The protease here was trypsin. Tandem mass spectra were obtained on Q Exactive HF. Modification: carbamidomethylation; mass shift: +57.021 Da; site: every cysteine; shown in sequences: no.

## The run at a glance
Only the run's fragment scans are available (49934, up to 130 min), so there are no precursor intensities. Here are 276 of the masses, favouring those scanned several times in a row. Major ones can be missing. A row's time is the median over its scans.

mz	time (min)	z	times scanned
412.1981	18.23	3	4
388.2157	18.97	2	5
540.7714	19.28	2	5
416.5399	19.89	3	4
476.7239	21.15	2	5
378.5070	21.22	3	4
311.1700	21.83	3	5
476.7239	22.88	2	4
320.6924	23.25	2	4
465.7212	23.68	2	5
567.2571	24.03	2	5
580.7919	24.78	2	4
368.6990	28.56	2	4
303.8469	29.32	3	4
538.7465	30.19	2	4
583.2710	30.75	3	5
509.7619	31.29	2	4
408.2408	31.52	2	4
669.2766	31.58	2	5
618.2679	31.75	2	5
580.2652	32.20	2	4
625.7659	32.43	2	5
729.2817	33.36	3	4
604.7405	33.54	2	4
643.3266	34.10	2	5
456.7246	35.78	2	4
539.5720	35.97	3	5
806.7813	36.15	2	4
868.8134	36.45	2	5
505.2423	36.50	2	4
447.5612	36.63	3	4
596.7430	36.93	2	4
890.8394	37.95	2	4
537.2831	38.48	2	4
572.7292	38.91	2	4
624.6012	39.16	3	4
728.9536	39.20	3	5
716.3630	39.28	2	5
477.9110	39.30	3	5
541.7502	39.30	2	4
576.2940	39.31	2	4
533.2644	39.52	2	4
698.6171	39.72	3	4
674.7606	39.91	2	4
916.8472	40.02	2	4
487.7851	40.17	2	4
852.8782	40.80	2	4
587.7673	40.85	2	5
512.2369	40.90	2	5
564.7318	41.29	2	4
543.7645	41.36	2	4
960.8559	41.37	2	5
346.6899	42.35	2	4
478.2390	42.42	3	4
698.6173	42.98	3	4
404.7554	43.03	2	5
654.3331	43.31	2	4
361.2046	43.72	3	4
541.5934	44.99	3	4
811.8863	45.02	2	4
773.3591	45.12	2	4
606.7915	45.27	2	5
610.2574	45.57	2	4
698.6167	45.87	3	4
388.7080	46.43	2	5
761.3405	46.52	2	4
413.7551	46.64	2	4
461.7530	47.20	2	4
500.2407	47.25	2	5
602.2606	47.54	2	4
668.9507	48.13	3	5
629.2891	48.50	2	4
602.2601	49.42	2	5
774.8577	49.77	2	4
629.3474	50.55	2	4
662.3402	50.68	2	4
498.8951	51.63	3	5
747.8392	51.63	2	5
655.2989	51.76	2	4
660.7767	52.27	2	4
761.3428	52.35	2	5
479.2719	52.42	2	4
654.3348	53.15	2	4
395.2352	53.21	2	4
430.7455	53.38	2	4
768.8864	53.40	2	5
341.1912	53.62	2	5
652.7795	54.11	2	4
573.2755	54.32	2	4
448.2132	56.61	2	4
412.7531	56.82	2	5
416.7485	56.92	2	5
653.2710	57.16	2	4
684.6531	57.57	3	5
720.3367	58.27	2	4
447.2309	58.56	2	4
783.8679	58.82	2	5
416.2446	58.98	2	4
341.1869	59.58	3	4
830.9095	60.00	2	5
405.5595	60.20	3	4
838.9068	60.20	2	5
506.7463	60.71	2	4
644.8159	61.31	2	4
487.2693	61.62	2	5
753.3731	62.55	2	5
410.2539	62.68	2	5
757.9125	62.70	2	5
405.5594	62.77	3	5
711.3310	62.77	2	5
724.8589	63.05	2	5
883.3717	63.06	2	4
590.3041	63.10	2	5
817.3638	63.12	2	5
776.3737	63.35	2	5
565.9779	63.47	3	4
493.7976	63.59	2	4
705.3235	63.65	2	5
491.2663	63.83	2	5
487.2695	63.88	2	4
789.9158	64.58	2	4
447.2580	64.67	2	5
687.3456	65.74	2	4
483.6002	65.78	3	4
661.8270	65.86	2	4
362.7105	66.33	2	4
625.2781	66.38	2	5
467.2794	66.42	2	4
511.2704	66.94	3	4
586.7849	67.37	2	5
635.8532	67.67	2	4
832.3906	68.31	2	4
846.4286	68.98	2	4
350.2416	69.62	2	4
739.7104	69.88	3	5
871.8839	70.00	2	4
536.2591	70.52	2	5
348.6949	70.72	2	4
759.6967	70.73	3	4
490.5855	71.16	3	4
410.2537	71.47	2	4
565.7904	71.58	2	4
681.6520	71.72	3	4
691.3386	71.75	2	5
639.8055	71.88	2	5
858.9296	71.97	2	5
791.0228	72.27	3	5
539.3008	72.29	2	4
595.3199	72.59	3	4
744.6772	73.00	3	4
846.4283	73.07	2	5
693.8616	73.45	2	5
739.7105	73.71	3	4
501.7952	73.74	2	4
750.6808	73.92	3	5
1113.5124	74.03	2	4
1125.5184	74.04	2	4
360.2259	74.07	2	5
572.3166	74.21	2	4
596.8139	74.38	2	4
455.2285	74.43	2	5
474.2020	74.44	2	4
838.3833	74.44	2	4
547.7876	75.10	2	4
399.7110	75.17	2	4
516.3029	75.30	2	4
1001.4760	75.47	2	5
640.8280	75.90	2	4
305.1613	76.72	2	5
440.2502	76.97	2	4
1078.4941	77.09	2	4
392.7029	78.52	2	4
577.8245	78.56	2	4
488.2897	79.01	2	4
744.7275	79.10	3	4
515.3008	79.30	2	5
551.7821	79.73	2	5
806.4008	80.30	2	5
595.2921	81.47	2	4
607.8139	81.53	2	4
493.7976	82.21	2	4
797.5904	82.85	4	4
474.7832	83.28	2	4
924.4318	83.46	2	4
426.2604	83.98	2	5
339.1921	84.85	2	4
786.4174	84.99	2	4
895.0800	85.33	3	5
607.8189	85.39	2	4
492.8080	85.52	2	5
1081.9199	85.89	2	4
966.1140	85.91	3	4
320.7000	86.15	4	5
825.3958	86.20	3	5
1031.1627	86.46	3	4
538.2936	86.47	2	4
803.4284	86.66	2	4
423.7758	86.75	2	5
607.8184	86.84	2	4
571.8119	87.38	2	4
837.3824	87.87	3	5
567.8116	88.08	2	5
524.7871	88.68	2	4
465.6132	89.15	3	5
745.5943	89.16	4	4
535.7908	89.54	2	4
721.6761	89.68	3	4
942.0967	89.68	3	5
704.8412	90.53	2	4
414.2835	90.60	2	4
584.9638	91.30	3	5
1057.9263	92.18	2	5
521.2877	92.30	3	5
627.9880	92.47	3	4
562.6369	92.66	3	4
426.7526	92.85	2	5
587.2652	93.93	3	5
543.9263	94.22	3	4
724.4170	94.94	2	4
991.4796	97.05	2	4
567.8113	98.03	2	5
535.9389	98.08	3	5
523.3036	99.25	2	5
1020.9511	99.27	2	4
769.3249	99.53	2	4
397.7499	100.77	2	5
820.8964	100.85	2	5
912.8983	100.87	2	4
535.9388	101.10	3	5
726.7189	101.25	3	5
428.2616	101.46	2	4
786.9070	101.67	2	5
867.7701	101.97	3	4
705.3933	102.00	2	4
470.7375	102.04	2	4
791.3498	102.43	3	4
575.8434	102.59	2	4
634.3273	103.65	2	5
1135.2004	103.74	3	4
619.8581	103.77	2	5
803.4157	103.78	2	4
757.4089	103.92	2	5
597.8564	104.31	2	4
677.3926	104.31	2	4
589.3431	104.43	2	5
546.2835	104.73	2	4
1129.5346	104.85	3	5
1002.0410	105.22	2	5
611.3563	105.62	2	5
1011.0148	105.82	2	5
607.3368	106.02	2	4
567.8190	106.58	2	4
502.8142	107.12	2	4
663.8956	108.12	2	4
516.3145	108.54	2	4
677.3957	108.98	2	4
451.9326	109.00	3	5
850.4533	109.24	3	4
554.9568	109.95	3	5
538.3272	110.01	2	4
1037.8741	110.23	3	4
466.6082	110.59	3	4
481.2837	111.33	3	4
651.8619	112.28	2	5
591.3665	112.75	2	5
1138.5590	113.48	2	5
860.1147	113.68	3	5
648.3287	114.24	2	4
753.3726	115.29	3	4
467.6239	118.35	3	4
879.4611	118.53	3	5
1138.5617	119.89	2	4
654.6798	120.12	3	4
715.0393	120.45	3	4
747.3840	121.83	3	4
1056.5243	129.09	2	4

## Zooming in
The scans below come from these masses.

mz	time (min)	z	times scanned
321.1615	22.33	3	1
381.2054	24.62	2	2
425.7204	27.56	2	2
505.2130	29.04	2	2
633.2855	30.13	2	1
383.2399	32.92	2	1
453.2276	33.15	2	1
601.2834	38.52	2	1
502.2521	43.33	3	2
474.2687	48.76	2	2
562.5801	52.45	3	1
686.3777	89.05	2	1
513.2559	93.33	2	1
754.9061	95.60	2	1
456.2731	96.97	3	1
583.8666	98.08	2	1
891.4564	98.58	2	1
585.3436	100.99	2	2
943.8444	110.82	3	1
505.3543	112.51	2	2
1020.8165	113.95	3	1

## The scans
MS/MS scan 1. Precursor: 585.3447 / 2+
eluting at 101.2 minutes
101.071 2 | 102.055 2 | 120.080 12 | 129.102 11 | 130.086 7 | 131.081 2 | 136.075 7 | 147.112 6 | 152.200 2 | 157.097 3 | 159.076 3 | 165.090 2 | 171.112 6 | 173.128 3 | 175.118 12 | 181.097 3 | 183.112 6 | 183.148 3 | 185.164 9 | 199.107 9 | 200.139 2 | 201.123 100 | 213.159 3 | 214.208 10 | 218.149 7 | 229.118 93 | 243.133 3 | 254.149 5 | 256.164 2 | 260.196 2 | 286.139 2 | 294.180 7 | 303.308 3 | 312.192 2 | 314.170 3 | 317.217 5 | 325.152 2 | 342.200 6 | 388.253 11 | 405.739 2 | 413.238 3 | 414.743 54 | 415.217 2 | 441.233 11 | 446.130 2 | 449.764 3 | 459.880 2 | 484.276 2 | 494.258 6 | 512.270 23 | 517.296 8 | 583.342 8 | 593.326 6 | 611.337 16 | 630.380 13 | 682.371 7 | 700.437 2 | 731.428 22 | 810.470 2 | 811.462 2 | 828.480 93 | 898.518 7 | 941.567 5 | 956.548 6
Sequences that fit: {"DLLPTLEAVAK": "99%"}
Fragment annotation:
y1 147.112
y2 218.149
y3 317.217
y4 388.253
y5 517.296
y6 630.380
y7 731.428
y8 828.480
y8++ 414.743
y9 941.567
b2 229.118
b3 342.200
y1-H2O 129.102
y1-NH3 130.086
y2-H2O 200.139
y8-H2O 810.470
y8-H2O++ 405.739
a2 201.123
internal AV 171.112
internal PT-H2O 181.097
internal PT 199.107
internal LE 243.133
internal LPT-H2O 294.180
internal LPT 312.192
internal LEA 314.170
internal LEAV 413.238
internal TLEA 415.217
internal PTLE 441.233
internal PTLEA 512.270
internal PTLEAV 611.337
imm E 102.055

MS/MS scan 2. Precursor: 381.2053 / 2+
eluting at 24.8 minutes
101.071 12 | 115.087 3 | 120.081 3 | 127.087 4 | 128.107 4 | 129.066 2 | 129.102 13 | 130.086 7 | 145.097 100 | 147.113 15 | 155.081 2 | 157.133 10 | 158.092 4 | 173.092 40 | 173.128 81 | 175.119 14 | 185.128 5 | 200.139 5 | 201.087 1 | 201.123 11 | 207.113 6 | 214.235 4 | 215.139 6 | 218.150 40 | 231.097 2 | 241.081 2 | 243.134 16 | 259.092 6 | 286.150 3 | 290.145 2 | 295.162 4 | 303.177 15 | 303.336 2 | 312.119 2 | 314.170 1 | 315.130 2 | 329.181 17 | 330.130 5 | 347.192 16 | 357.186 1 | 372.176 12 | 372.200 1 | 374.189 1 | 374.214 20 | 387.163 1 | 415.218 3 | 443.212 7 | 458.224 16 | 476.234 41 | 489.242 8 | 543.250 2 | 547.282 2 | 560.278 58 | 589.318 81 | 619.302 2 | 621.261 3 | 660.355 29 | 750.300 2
Sequences that fit: {"TAIEEAK": "99%"}
Fragment annotation:
y1 147.113
y2 218.150
y3 347.192
y4 476.234
y5 589.318
y5++ 295.162
y6 660.355
b2 173.092
b4 415.218
y1-H2O 129.102
y1-NH3 130.086
y2-H2O 200.139
y2-NH3 201.123
y3-H2O 329.181
y4-H2O 458.224
b2-H2O 155.081
a2 145.097
p-H2O++ 372.200
internal AI-CO 157.133
internal AI 185.128
internal EA 201.087
internal IE-CO 215.139
internal EE-CO 231.097
internal EE-H2O 241.081
internal IE 243.134
internal EE 259.092
internal EEA-H2O 312.119
internal AIE 314.170
internal EEA 330.130
internal IEE 372.176
internal AIEE 443.212

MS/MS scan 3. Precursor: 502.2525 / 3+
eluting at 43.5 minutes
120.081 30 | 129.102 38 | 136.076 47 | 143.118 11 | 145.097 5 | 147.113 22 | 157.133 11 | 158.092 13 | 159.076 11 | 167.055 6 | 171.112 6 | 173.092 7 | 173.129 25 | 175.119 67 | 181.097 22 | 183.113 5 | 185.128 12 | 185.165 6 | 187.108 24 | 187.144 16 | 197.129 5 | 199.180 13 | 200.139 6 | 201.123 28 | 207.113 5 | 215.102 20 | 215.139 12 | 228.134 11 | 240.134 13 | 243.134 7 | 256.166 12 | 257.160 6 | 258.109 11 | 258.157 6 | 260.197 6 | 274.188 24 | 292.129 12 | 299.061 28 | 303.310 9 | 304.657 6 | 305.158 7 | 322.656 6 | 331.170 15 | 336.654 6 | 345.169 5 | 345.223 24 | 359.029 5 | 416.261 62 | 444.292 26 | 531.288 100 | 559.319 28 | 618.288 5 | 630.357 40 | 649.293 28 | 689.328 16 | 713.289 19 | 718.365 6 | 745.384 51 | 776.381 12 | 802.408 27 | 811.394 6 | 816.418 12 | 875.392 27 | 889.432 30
Sequences that fit: {"LKDM[+15.9949]NAADVDAAVR": "98%"}
Fragment annotation:
y1 175.119
y2 274.188
y3 345.223
y4 416.261
y5 531.288
y6 630.357
y7 745.384
y8 816.418
b5 618.288
b6 689.328
b6++ 345.169
b8 875.392
y1-NH3 158.092
y2-NH3 257.160
b6-NH3++ 336.654
b8-CH4SO 811.394
internal AAD 258.109

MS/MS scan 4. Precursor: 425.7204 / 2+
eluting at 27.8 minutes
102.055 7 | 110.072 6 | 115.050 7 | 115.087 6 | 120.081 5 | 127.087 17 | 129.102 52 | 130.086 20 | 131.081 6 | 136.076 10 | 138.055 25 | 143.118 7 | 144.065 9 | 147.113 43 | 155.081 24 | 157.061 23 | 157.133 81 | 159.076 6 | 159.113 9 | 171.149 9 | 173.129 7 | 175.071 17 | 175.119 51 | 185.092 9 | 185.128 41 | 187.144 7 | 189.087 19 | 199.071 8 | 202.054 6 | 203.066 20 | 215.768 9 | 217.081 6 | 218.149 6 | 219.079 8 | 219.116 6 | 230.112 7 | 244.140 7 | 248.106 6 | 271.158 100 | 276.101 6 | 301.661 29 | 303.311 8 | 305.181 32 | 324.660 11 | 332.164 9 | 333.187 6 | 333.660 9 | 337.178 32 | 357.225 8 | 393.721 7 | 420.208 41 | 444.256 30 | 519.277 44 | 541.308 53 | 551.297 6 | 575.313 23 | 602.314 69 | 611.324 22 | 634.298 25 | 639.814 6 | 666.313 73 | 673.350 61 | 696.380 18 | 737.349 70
Sequences that fit: {"LAM[+15.9949]VDSAK": "99%"}
Fragment annotation:
y1 147.113
y2 218.149
y3 305.181
y4 420.208
y5 519.277
y6 666.313
y6++ 333.660
y7 737.349
b2 185.128
b3 332.164
y1-H2O 129.102
y1-NH3 130.086
y6-CH4SO 602.314
y6-CH4SO++ 301.661
y7-CH4SO 673.350
a2 157.133
p-CH4SO++ 393.721

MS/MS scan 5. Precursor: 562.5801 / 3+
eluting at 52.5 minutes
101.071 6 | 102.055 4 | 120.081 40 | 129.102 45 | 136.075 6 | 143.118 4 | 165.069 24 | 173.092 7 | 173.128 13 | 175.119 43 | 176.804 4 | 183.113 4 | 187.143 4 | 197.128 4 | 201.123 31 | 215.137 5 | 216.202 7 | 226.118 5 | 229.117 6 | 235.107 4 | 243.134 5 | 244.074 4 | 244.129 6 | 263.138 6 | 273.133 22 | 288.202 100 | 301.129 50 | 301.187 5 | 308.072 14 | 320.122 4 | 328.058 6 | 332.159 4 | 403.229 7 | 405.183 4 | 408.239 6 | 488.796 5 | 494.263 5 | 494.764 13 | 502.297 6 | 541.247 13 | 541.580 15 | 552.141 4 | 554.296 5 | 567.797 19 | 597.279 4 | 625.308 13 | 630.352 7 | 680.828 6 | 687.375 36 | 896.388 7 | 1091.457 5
Sequences that fit: {"M[+15.9949]CEDFGDKGQVDLR": "99%"}
Fragment annotation:
y1 175.119
y2 288.202
y3 403.229
y4 502.297
y5 630.352
y6 687.375
y7++ 408.239
y9++ 494.263
y10++ 567.797
y11++ 625.308
b2 308.072
b4 552.141
y12-H2O++ 680.828
b2-CH4SO 244.074
p-CH4SO+++ 541.247
internal DL-CO 201.123
internal DL 229.117
internal DK 244.129
internal DFG 320.122
imm Q 101.071
imm E 102.055
imm F 120.081
p-CH4SO+++ iso1 541.580

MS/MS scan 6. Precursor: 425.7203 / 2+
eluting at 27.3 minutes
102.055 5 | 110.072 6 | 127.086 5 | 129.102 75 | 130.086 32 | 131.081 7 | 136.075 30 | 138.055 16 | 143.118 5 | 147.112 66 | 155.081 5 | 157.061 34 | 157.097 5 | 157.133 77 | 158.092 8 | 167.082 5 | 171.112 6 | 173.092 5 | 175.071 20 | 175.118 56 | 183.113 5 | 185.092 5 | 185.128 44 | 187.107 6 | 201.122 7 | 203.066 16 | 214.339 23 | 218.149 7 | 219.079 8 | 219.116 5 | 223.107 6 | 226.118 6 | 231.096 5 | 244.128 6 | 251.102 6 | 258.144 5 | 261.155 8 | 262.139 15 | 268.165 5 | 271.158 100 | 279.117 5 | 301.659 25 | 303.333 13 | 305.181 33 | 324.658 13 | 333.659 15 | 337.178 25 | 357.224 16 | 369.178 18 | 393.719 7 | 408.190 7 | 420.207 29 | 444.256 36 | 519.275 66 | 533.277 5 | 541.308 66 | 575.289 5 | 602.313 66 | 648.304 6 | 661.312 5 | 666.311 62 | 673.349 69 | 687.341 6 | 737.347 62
Same precursor as scan 4 and at about the same time. Recurring here: that scan's y1, y2, y3, y4, y5, y6, y6++ and y7.
Sequences that fit: {"LAM[+15.9949]VDSAK": "99%"}
Fragment annotation:
y1 147.112
y2 218.149
y3 305.181
y4 420.207
y5 519.275
y6 666.311
y6++ 333.659
y7 737.347
y7++ 369.178
b2 185.128
y1-H2O 129.102
y1-NH3 130.086
y2-NH3 201.122
y6-CH4SO 602.313
y6-H2O 648.304
y6-CH4SO++ 301.659
y7-CH4SO 673.349
y7-CH4SO++ 337.178
b3-CH4SO 268.165
a2 157.133
p-CH4SO++ 393.719

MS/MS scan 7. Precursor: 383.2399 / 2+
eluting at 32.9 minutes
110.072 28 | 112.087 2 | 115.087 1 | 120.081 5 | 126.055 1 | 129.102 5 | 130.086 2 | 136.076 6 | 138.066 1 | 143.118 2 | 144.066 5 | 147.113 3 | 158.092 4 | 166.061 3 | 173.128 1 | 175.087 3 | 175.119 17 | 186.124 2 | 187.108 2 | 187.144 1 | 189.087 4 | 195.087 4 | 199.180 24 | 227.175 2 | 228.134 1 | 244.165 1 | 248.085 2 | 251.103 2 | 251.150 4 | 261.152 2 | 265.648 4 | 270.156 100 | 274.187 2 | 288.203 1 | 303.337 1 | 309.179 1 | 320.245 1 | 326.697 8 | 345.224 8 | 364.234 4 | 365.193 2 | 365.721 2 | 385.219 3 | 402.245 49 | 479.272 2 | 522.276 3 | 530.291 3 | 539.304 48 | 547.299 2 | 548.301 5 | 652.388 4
Sequences that fit: {"LIHGGLR": "95%"}
Fragment annotation:
y1 175.119
y2 288.203
y3 345.224
y4 402.245
y5 539.304
y5++ 270.156
y6 652.388
y6++ 326.697
b2 227.175
b3 364.234
y1-NH3 158.092
y4-NH3 385.219
y5-NH3 522.276
a2 199.180
internal HG 195.087
internal GGL 228.134
internal IH 251.150
internal IHGG 365.193
imm H 110.072
imm R-NH3 112.087

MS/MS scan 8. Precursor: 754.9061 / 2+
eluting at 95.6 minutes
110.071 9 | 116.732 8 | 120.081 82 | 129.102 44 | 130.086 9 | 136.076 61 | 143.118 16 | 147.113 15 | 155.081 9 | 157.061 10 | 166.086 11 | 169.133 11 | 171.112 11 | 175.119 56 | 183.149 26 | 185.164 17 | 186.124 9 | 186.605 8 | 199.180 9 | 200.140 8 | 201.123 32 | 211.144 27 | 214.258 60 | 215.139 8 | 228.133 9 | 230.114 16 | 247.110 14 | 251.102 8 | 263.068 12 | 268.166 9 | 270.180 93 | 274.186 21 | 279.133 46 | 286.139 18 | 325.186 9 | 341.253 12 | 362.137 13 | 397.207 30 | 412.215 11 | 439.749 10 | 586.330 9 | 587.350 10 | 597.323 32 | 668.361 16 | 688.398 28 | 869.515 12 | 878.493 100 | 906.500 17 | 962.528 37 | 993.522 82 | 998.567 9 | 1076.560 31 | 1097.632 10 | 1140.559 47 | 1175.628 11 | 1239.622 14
Sequences that fit: {"VGIVM[+15.9949]DPIASISYK": "99%"}
Fragment annotation:
y1 147.113
y3 397.207
y5 597.323
y6 668.361
y8 878.493
y8++ 439.749
y9 993.522
y10 1140.559
y11 1239.622
b3 270.180
y1-NH3 130.086
y10-CH4SO 1076.560
y11-CH4SO 1175.628
a2 129.102
internal GI-CO 143.118
internal GI 171.112
internal PI-CO 183.149
internal SI 201.123
internal PI 211.144
internal VM[+15.9949] 247.110
internal SY 251.102
internal M[+15.9949]D 263.068
internal VM[+15.9949]D 362.137
imm Y 136.076

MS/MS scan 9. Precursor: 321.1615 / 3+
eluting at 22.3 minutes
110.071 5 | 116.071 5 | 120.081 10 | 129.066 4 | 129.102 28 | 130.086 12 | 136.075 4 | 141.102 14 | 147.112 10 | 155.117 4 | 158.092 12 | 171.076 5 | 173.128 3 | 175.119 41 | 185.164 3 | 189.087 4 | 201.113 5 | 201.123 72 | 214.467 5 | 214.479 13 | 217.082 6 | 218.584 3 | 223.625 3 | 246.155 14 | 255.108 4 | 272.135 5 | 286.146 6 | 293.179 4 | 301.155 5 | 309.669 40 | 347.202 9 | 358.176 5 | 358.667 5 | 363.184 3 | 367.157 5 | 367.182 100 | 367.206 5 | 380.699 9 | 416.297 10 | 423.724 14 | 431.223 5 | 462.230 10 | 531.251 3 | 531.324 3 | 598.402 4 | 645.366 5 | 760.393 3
Sequences that fit: {"DLDRDTAR": "99%"}
Fragment annotation:
y1 175.119
y2 246.155
y3 347.202
y4 462.230
y5++ 309.669
y6++ 367.182
y7++ 423.724
b6++ 358.667
y1-NH3 158.092
y5-NH3++ 301.155
y6-H2O++ 358.176
a2 201.123
internal DT-CO 189.087
internal DT 217.082
internal DR 272.135

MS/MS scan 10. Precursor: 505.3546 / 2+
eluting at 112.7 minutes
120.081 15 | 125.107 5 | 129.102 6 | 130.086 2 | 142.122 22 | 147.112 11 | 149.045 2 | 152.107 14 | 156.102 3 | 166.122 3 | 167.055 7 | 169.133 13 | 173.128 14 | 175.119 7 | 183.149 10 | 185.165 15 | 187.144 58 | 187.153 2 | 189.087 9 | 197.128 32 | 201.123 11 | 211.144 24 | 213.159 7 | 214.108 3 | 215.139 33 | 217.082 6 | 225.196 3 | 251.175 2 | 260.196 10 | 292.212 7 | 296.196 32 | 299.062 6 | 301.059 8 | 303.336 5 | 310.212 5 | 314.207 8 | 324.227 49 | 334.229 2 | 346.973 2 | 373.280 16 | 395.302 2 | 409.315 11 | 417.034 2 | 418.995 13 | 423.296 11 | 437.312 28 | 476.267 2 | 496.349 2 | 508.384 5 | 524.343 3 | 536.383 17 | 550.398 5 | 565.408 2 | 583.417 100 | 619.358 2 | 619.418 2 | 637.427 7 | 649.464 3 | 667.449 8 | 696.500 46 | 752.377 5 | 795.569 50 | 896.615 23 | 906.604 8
Sequences that fit: {"LTVLPLLLK": "99%"}
Fragment annotation:
y1 147.112
y2 260.196
y3 373.280
y5 583.417
y5++ 292.212
y6 696.500
y7 795.569
y8 896.615
b2 215.139
b3 314.207
b5 524.343
b6 637.427
y1-H2O 129.102
y1-NH3 130.086
b2-H2O 197.128
b3-H2O 296.196
b6-H2O 619.418
a2 187.144
p-H2O++ 496.349
internal TV-CO 173.128
internal LP-CO 183.149
internal VL-CO 185.165
internal TV 201.123
internal LP 211.144
internal VL 213.159
internal VLP 310.212
internal LPL 324.227
internal VLPL 423.296
internal LPLL 437.312

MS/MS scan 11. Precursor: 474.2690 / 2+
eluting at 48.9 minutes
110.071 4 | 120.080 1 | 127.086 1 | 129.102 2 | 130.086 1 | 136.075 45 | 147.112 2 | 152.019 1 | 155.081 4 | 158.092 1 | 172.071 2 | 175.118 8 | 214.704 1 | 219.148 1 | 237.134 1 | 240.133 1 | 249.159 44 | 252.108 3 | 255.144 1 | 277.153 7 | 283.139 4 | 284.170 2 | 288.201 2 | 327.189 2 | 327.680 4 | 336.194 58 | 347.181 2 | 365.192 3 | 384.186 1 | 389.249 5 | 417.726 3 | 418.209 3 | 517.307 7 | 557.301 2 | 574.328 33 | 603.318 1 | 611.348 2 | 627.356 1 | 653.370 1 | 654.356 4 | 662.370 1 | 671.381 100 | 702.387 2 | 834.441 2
Sequences that fit: {"IYPGQTLR": "99%"}
Fragment annotation:
y1 175.118
y2 288.201
y3 389.249
y4 517.307
y5 574.328
y6 671.381
y6++ 336.194
y7 834.441
y7++ 417.726
b2 277.153
y1-NH3 158.092
y5-NH3 557.301
y6-H2O 653.370
y6-NH3 654.356
y6-H2O++ 327.189
y6-NH3++ 327.680
a2 249.159
internal PG-CO 127.086
internal PG 155.081
internal PGQ 283.139
internal PGQT 384.186
imm Y 136.075

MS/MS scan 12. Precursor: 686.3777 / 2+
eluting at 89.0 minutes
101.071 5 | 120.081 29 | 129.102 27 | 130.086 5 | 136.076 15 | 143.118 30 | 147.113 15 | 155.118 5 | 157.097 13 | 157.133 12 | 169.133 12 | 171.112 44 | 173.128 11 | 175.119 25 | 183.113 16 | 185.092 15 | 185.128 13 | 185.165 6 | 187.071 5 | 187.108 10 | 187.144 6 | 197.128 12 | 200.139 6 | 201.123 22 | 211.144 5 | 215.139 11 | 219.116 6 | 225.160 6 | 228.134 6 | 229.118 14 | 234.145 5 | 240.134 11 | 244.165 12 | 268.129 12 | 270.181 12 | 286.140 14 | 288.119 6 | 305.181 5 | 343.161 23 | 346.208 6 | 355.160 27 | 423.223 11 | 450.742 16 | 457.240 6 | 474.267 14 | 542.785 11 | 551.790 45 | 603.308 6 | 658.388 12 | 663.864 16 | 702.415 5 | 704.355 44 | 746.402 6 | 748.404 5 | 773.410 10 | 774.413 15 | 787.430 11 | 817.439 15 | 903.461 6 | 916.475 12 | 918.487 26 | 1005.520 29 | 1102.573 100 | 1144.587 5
Sequences that fit: {"GIVPSTLTEEVAR": "99%"}
Fragment annotation:
y1 175.119
y4 474.267
y5 603.308
y6 704.355
y7 817.439
y8 918.487
y9 1005.520
y10 1102.573
y10++ 551.790
b2 171.112
b3 270.181
y4-NH3 457.240
y8-H2O++ 450.742
y10-H2O++ 542.785
a2 143.118
internal PS-CO 157.097
internal VP-CO 169.133
internal PS 185.092
internal TL-CO 187.144
internal VP 197.128
internal EV-CO 201.123
internal TL 215.139
internal EV 229.118
internal PST-H2O 268.129
internal PST 286.140

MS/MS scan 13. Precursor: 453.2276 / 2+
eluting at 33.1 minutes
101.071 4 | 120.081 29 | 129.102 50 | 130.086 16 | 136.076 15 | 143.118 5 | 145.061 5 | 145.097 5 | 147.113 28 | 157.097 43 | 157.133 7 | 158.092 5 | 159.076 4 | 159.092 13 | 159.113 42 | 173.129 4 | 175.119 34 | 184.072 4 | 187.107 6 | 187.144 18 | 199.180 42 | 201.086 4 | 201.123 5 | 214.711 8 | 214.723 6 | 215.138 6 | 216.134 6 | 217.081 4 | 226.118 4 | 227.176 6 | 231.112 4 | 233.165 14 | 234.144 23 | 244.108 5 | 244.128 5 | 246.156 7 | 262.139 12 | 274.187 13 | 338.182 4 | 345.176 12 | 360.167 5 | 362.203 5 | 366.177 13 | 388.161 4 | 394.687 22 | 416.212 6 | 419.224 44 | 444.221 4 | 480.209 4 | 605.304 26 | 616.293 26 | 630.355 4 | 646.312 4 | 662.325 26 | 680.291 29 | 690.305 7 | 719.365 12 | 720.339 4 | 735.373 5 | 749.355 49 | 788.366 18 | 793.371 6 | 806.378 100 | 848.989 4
Sequences that fit: {"VGSGWGQSK": "99%"}
Fragment annotation:
y1 147.113
y2 234.144
y3 362.203
y4 419.224
y5 605.304
y6 662.325
y7 749.355
y8 806.378
b2 157.097
b3 244.128
y1-NH3 130.086
y3-NH3 345.176
y7-H2O++ 366.177
y8-H2O 788.366
y8-H2O++ 394.687
b3-H2O 226.118
a2 129.102
a3 216.134
p-H2O++ 444.221
internal GS 145.061
internal GW 244.108
internal GSGW 388.161
imm Q 101.071
imm W 159.092

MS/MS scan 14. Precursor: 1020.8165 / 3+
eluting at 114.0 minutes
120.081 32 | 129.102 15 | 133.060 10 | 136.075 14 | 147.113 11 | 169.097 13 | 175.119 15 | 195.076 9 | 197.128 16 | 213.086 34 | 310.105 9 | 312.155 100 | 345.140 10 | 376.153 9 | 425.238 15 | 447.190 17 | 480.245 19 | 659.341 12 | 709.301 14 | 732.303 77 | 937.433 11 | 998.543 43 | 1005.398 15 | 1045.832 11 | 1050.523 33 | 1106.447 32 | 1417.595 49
Sequences that fit: {"M[+15.9949]LDAVIDYLPAPVDIPDVTGTDPDDEEK via the M+1 peak": "90%"}
Fragment annotation:
y1 147.113
y6 732.303
y9 1005.398
y10 1106.447
y13 1417.595
y13++ 709.301
b3 376.153
b4 447.190
b6 659.341
b8 937.433
b9 1050.523
y1-H2O 129.102
b2-CH4SO 197.128
b3-CH4SO 312.155
internal PA 169.097
internal PD 213.086
internal PVDI 425.238
internal PAPVD 480.245
imm Y 136.075

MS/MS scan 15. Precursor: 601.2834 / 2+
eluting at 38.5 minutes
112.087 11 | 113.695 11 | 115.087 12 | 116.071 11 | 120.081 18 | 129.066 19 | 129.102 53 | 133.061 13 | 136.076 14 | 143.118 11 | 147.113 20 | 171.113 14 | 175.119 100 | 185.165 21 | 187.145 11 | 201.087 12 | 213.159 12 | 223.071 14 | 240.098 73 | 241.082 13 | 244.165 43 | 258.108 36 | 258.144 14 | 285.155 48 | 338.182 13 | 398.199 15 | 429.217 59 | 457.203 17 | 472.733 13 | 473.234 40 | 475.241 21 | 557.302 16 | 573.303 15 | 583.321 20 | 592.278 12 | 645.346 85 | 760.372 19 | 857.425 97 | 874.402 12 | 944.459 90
Sequences that fit: {"EQSPDGLHYR": "99%"}
Fragment annotation:
y1 175.119
y2 338.182
y3 475.241
y5 645.346
y6 760.372
y7 857.425
y7++ 429.217
y8 944.459
y8++ 472.733
b2 258.108
b2-H2O 240.098
b2-NH3 241.082
p-H2O++ 592.278
internal GL-CO 143.118
internal GL 171.113
imm R-NH3 112.087
imm Y 136.076

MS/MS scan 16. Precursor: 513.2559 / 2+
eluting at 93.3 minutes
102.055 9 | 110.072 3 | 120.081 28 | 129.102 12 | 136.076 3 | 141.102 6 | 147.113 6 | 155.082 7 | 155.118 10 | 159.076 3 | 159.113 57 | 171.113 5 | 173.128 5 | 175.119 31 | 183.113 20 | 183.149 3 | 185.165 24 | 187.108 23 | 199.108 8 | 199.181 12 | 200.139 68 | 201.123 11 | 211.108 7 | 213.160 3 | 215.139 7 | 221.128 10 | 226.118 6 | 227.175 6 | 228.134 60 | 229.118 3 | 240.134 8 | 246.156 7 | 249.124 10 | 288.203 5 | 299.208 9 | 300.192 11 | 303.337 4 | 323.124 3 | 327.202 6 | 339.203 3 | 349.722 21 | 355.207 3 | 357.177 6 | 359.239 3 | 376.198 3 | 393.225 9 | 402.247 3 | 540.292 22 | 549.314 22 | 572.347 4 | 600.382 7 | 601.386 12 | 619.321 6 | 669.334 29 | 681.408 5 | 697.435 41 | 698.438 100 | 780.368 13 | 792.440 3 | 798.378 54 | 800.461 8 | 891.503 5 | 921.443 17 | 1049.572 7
Sequences that fit: {"NLEEFFAR": "95%"}
Fragment annotation:
y1 175.119
y2 246.156
y3 393.225
y4 540.292
y5 669.334
y6 798.378
b2 228.134
b3 357.177
y3-NH3 376.198
b2-NH3 211.108
a2 200.139
imm E 102.055
imm F 120.081

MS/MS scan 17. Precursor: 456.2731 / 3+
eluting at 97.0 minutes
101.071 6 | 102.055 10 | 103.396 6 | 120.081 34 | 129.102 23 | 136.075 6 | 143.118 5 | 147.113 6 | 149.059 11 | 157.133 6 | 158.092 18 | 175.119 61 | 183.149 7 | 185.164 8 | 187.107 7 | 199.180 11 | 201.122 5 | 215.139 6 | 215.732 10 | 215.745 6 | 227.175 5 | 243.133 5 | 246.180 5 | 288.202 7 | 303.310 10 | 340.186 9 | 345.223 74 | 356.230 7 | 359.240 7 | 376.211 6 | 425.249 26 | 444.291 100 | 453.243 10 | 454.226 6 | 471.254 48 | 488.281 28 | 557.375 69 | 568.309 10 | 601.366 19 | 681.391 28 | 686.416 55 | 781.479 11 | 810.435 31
Sequences that fit: {"KVQDPLEIVGLR": "99%"}
Fragment annotation:
y1 175.119
y2 288.202
y3 345.223
y4 444.291
y5 557.375
y6 686.416
b3 356.230
b4 471.254
b5 568.309
b6 681.391
b7 810.435
y1-NH3 158.092
b4-H2O 453.243
b4-NH3 454.226
internal LE-CO 215.139
internal LE 243.133
internal PLE 340.186
imm Q 101.071
imm E 102.055

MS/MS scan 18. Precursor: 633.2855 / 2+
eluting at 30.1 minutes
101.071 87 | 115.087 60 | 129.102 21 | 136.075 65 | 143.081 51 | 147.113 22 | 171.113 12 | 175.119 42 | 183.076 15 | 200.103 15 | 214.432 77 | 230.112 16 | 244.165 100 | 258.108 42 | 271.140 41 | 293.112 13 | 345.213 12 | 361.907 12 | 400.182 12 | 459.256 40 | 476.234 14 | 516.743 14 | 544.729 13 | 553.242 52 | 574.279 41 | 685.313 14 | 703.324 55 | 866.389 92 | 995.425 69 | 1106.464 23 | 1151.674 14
Sequences that fit: {"AAQEYEN[+0.9840]NTPK": "95%", "AAQEYENN[+0.9840]TPK": "5%"}
Same sequence; the site is what is uncertain.
Fragment annotation, assuming the first:
y1 147.113
y2 244.165
y3 345.213
y4 459.256
y5 574.279
y6 703.324
y7 866.389
y8 995.425
b2 143.081
b3 271.140
b4 400.182
y1-H2O 129.102
y6-H2O 685.313
y9-NH3 1106.464
y9-H2O++ 553.242
a2 115.087
internal AQ 200.103
internal QE-CO 230.112
internal QE 258.108
internal EY 293.112
imm Q 101.071
imm Y 136.075

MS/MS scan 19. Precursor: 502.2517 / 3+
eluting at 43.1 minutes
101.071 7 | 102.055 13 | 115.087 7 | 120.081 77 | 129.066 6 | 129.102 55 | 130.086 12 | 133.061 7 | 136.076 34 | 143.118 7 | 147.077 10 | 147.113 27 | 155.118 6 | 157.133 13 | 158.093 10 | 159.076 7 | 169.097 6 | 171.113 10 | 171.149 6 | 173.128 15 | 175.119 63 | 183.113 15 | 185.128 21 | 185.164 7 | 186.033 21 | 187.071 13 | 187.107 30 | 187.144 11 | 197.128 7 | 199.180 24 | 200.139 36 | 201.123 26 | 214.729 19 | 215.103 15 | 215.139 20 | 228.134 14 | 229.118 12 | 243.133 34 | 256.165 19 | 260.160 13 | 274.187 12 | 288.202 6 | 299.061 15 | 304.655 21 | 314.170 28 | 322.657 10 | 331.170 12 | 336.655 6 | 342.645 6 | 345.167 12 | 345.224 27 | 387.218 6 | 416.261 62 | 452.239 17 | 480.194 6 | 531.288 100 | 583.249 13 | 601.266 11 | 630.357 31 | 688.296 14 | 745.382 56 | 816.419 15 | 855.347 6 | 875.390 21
Same precursor as scan 3 and at about the same time. Recurring here: scan 3's y1, y2, y3, y4, y5, y6, y7 and y8.
Sequences that fit: {"LKDM[+15.9949]NAADVDAAVR": "98%"}
Fragment annotation:
y1 175.119
y2 274.187
y3 345.224
y4 416.261
y5 531.288
y6 630.357
y7 745.382
y8 816.419
b6++ 345.167
b8 875.390
y1-NH3 158.093
b5-NH3 601.266
b6-NH3++ 336.655

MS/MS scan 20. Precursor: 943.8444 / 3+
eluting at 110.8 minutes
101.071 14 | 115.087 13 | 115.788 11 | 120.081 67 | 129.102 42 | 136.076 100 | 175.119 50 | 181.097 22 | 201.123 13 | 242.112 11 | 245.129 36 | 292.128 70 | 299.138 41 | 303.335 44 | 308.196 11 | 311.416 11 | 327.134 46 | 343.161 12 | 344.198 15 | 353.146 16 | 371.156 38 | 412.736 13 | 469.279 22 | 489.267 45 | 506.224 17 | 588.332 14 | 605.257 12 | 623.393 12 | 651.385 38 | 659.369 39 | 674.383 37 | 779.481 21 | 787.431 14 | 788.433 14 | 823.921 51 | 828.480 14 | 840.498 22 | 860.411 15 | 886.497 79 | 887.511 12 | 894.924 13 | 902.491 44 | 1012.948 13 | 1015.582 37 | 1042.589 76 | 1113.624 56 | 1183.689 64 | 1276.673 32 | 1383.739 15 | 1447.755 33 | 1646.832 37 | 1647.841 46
Sequences that fit: {"YQIKPPLPFVPGSEYAGVVQAVGEGVK": "90%"}
Fragment annotation:
y5 489.267
y6 588.332
y7 659.369
y8 787.431
y9 886.497
y11 1042.589
y12 1113.624
y13 1276.673
y17 1646.832
y17++ 823.921
b2 292.128
b7 840.498
b8++ 469.279
b10 1183.689
y1-H2O 129.102
internal PGS 242.112
internal PF 245.129
internal PPL 308.196
internal VGEG 343.161
internal PFV 344.198
internal PGSE 371.156
internal PGSEYA 605.257
internal PPLPFV 651.385
imm Q 101.071
imm F 120.081
imm Y 136.076
y8 iso1 788.433
y17 iso1 1647.841

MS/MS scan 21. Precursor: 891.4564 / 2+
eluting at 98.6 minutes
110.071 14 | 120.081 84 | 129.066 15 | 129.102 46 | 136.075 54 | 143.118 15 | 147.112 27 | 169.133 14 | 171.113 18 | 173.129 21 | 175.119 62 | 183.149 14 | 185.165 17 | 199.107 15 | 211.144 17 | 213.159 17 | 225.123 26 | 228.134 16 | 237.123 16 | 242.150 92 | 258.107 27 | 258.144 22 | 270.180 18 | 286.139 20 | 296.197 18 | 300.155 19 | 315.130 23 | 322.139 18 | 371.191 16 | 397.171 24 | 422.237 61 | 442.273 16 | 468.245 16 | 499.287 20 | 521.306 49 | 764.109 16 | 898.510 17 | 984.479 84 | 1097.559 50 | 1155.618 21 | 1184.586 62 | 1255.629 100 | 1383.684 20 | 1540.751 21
Sequences that fit: {"IQEGVASLGGYADVFQK": "99%"}
Fragment annotation:
y1 147.112
y3 422.237
y4 521.306
y9 984.479
y10 1097.559
y11 1184.586
y12 1255.629
y15 1540.751
b2 242.150
b3 371.191
y1-H2O 129.102
y2-NH3 258.144
b2-NH3 225.123
internal VA-CO 143.118
internal VA 171.113
internal GVA 228.134
internal QE 258.107
internal EGV 286.139
internal QEG 315.130
imm F 120.081
imm Y 136.075

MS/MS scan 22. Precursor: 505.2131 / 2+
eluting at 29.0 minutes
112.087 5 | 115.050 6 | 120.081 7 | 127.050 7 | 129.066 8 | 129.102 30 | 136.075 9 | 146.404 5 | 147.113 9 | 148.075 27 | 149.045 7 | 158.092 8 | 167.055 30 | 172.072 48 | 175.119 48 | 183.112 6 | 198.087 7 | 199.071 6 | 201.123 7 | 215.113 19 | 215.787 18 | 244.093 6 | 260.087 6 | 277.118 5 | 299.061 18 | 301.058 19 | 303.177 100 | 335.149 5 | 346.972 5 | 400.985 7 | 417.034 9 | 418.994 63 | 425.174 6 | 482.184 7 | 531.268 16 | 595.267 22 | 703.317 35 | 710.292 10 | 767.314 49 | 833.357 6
Sequences that fit: {"GGGAGDLM[+15.9949]CR": "99%"}
Fragment annotation:
y1 175.119
y2 335.149
y3 482.184
y4 595.267
y5 710.292
y6 767.314
b2 115.050
b3 172.072
y1-NH3 158.092
y4-CH4SO 531.268
y6-CH4SO 703.317
internal AGD 244.093
imm R-NH3 112.087

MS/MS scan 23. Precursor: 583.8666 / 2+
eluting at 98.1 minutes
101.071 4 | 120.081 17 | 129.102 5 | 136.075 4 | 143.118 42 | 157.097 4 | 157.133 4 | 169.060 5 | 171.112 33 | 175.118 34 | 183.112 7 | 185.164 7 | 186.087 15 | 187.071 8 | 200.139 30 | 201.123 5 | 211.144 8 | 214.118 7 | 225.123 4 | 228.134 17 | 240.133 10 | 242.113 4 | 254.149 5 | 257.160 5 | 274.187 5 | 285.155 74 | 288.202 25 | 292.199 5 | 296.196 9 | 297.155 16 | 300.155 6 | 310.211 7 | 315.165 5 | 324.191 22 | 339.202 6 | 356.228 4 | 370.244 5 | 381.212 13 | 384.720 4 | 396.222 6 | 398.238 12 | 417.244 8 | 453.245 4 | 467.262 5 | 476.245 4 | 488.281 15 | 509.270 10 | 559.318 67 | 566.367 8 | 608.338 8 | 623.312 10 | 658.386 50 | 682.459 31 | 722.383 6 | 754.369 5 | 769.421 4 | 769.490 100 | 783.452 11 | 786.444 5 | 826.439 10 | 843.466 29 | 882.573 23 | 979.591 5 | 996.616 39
Sequences that fit: {"AVNLSVPLVVR": "99%"}
Fragment annotation:
y1 175.118
y2 274.187
y5++ 292.199
y6 682.459
y7 769.490
y8 882.573
y9 996.616
b2 171.112
b3 285.155
b4 398.238
y3-NH3 356.228
y5-NH3 566.367
y9-NH3 979.591
b4-NH3 381.212
b5-H2O 467.262
a2 143.118
a3 257.160
a4 370.244
internal LS-H2O 183.112
internal NL-CO 200.139
internal LS 201.123
internal PL 211.144
internal VN 214.118
internal NL 228.134
internal NLS-H2O 297.155
internal VPL 310.211
internal NLS 315.165

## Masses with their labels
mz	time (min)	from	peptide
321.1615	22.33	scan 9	DLDRDTAR
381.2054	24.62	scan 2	TAIEEAK
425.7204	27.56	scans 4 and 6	LAM[+15.9949]VDSAK
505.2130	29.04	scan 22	GGGAGDLM[+15.9949]CR
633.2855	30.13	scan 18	AAQEYEN[+0.9840]NTPK (site uncertain)
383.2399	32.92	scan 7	LIHGGLR
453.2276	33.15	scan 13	VGSGWGQSK
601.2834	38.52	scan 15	EQSPDGLHYR
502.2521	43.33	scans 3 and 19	LKDM[+15.9949]NAADVDAAVR
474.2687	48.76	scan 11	IYPGQTLR
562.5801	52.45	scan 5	M[+15.9949]CEDFGDKGQVDLR
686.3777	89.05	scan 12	GIVPSTLTEEVAR
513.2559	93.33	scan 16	NLEEFFAR
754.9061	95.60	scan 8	VGIVM[+15.9949]DPIASISYK
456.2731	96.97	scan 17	KVQDPLEIVGLR
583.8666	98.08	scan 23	AVNLSVPLVVR
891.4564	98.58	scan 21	IQEGVASLGGYADVFQK
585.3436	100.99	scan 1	DLLPTLEAVAK
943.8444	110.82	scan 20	YQIKPPLPFVPGSEYAGVVQAVGEGVK
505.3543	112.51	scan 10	LTVLPLLLK
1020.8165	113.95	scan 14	M[+15.9949]LDAVIDYLPAPVDIPDVTGTDPDDEEK via the M+1 peak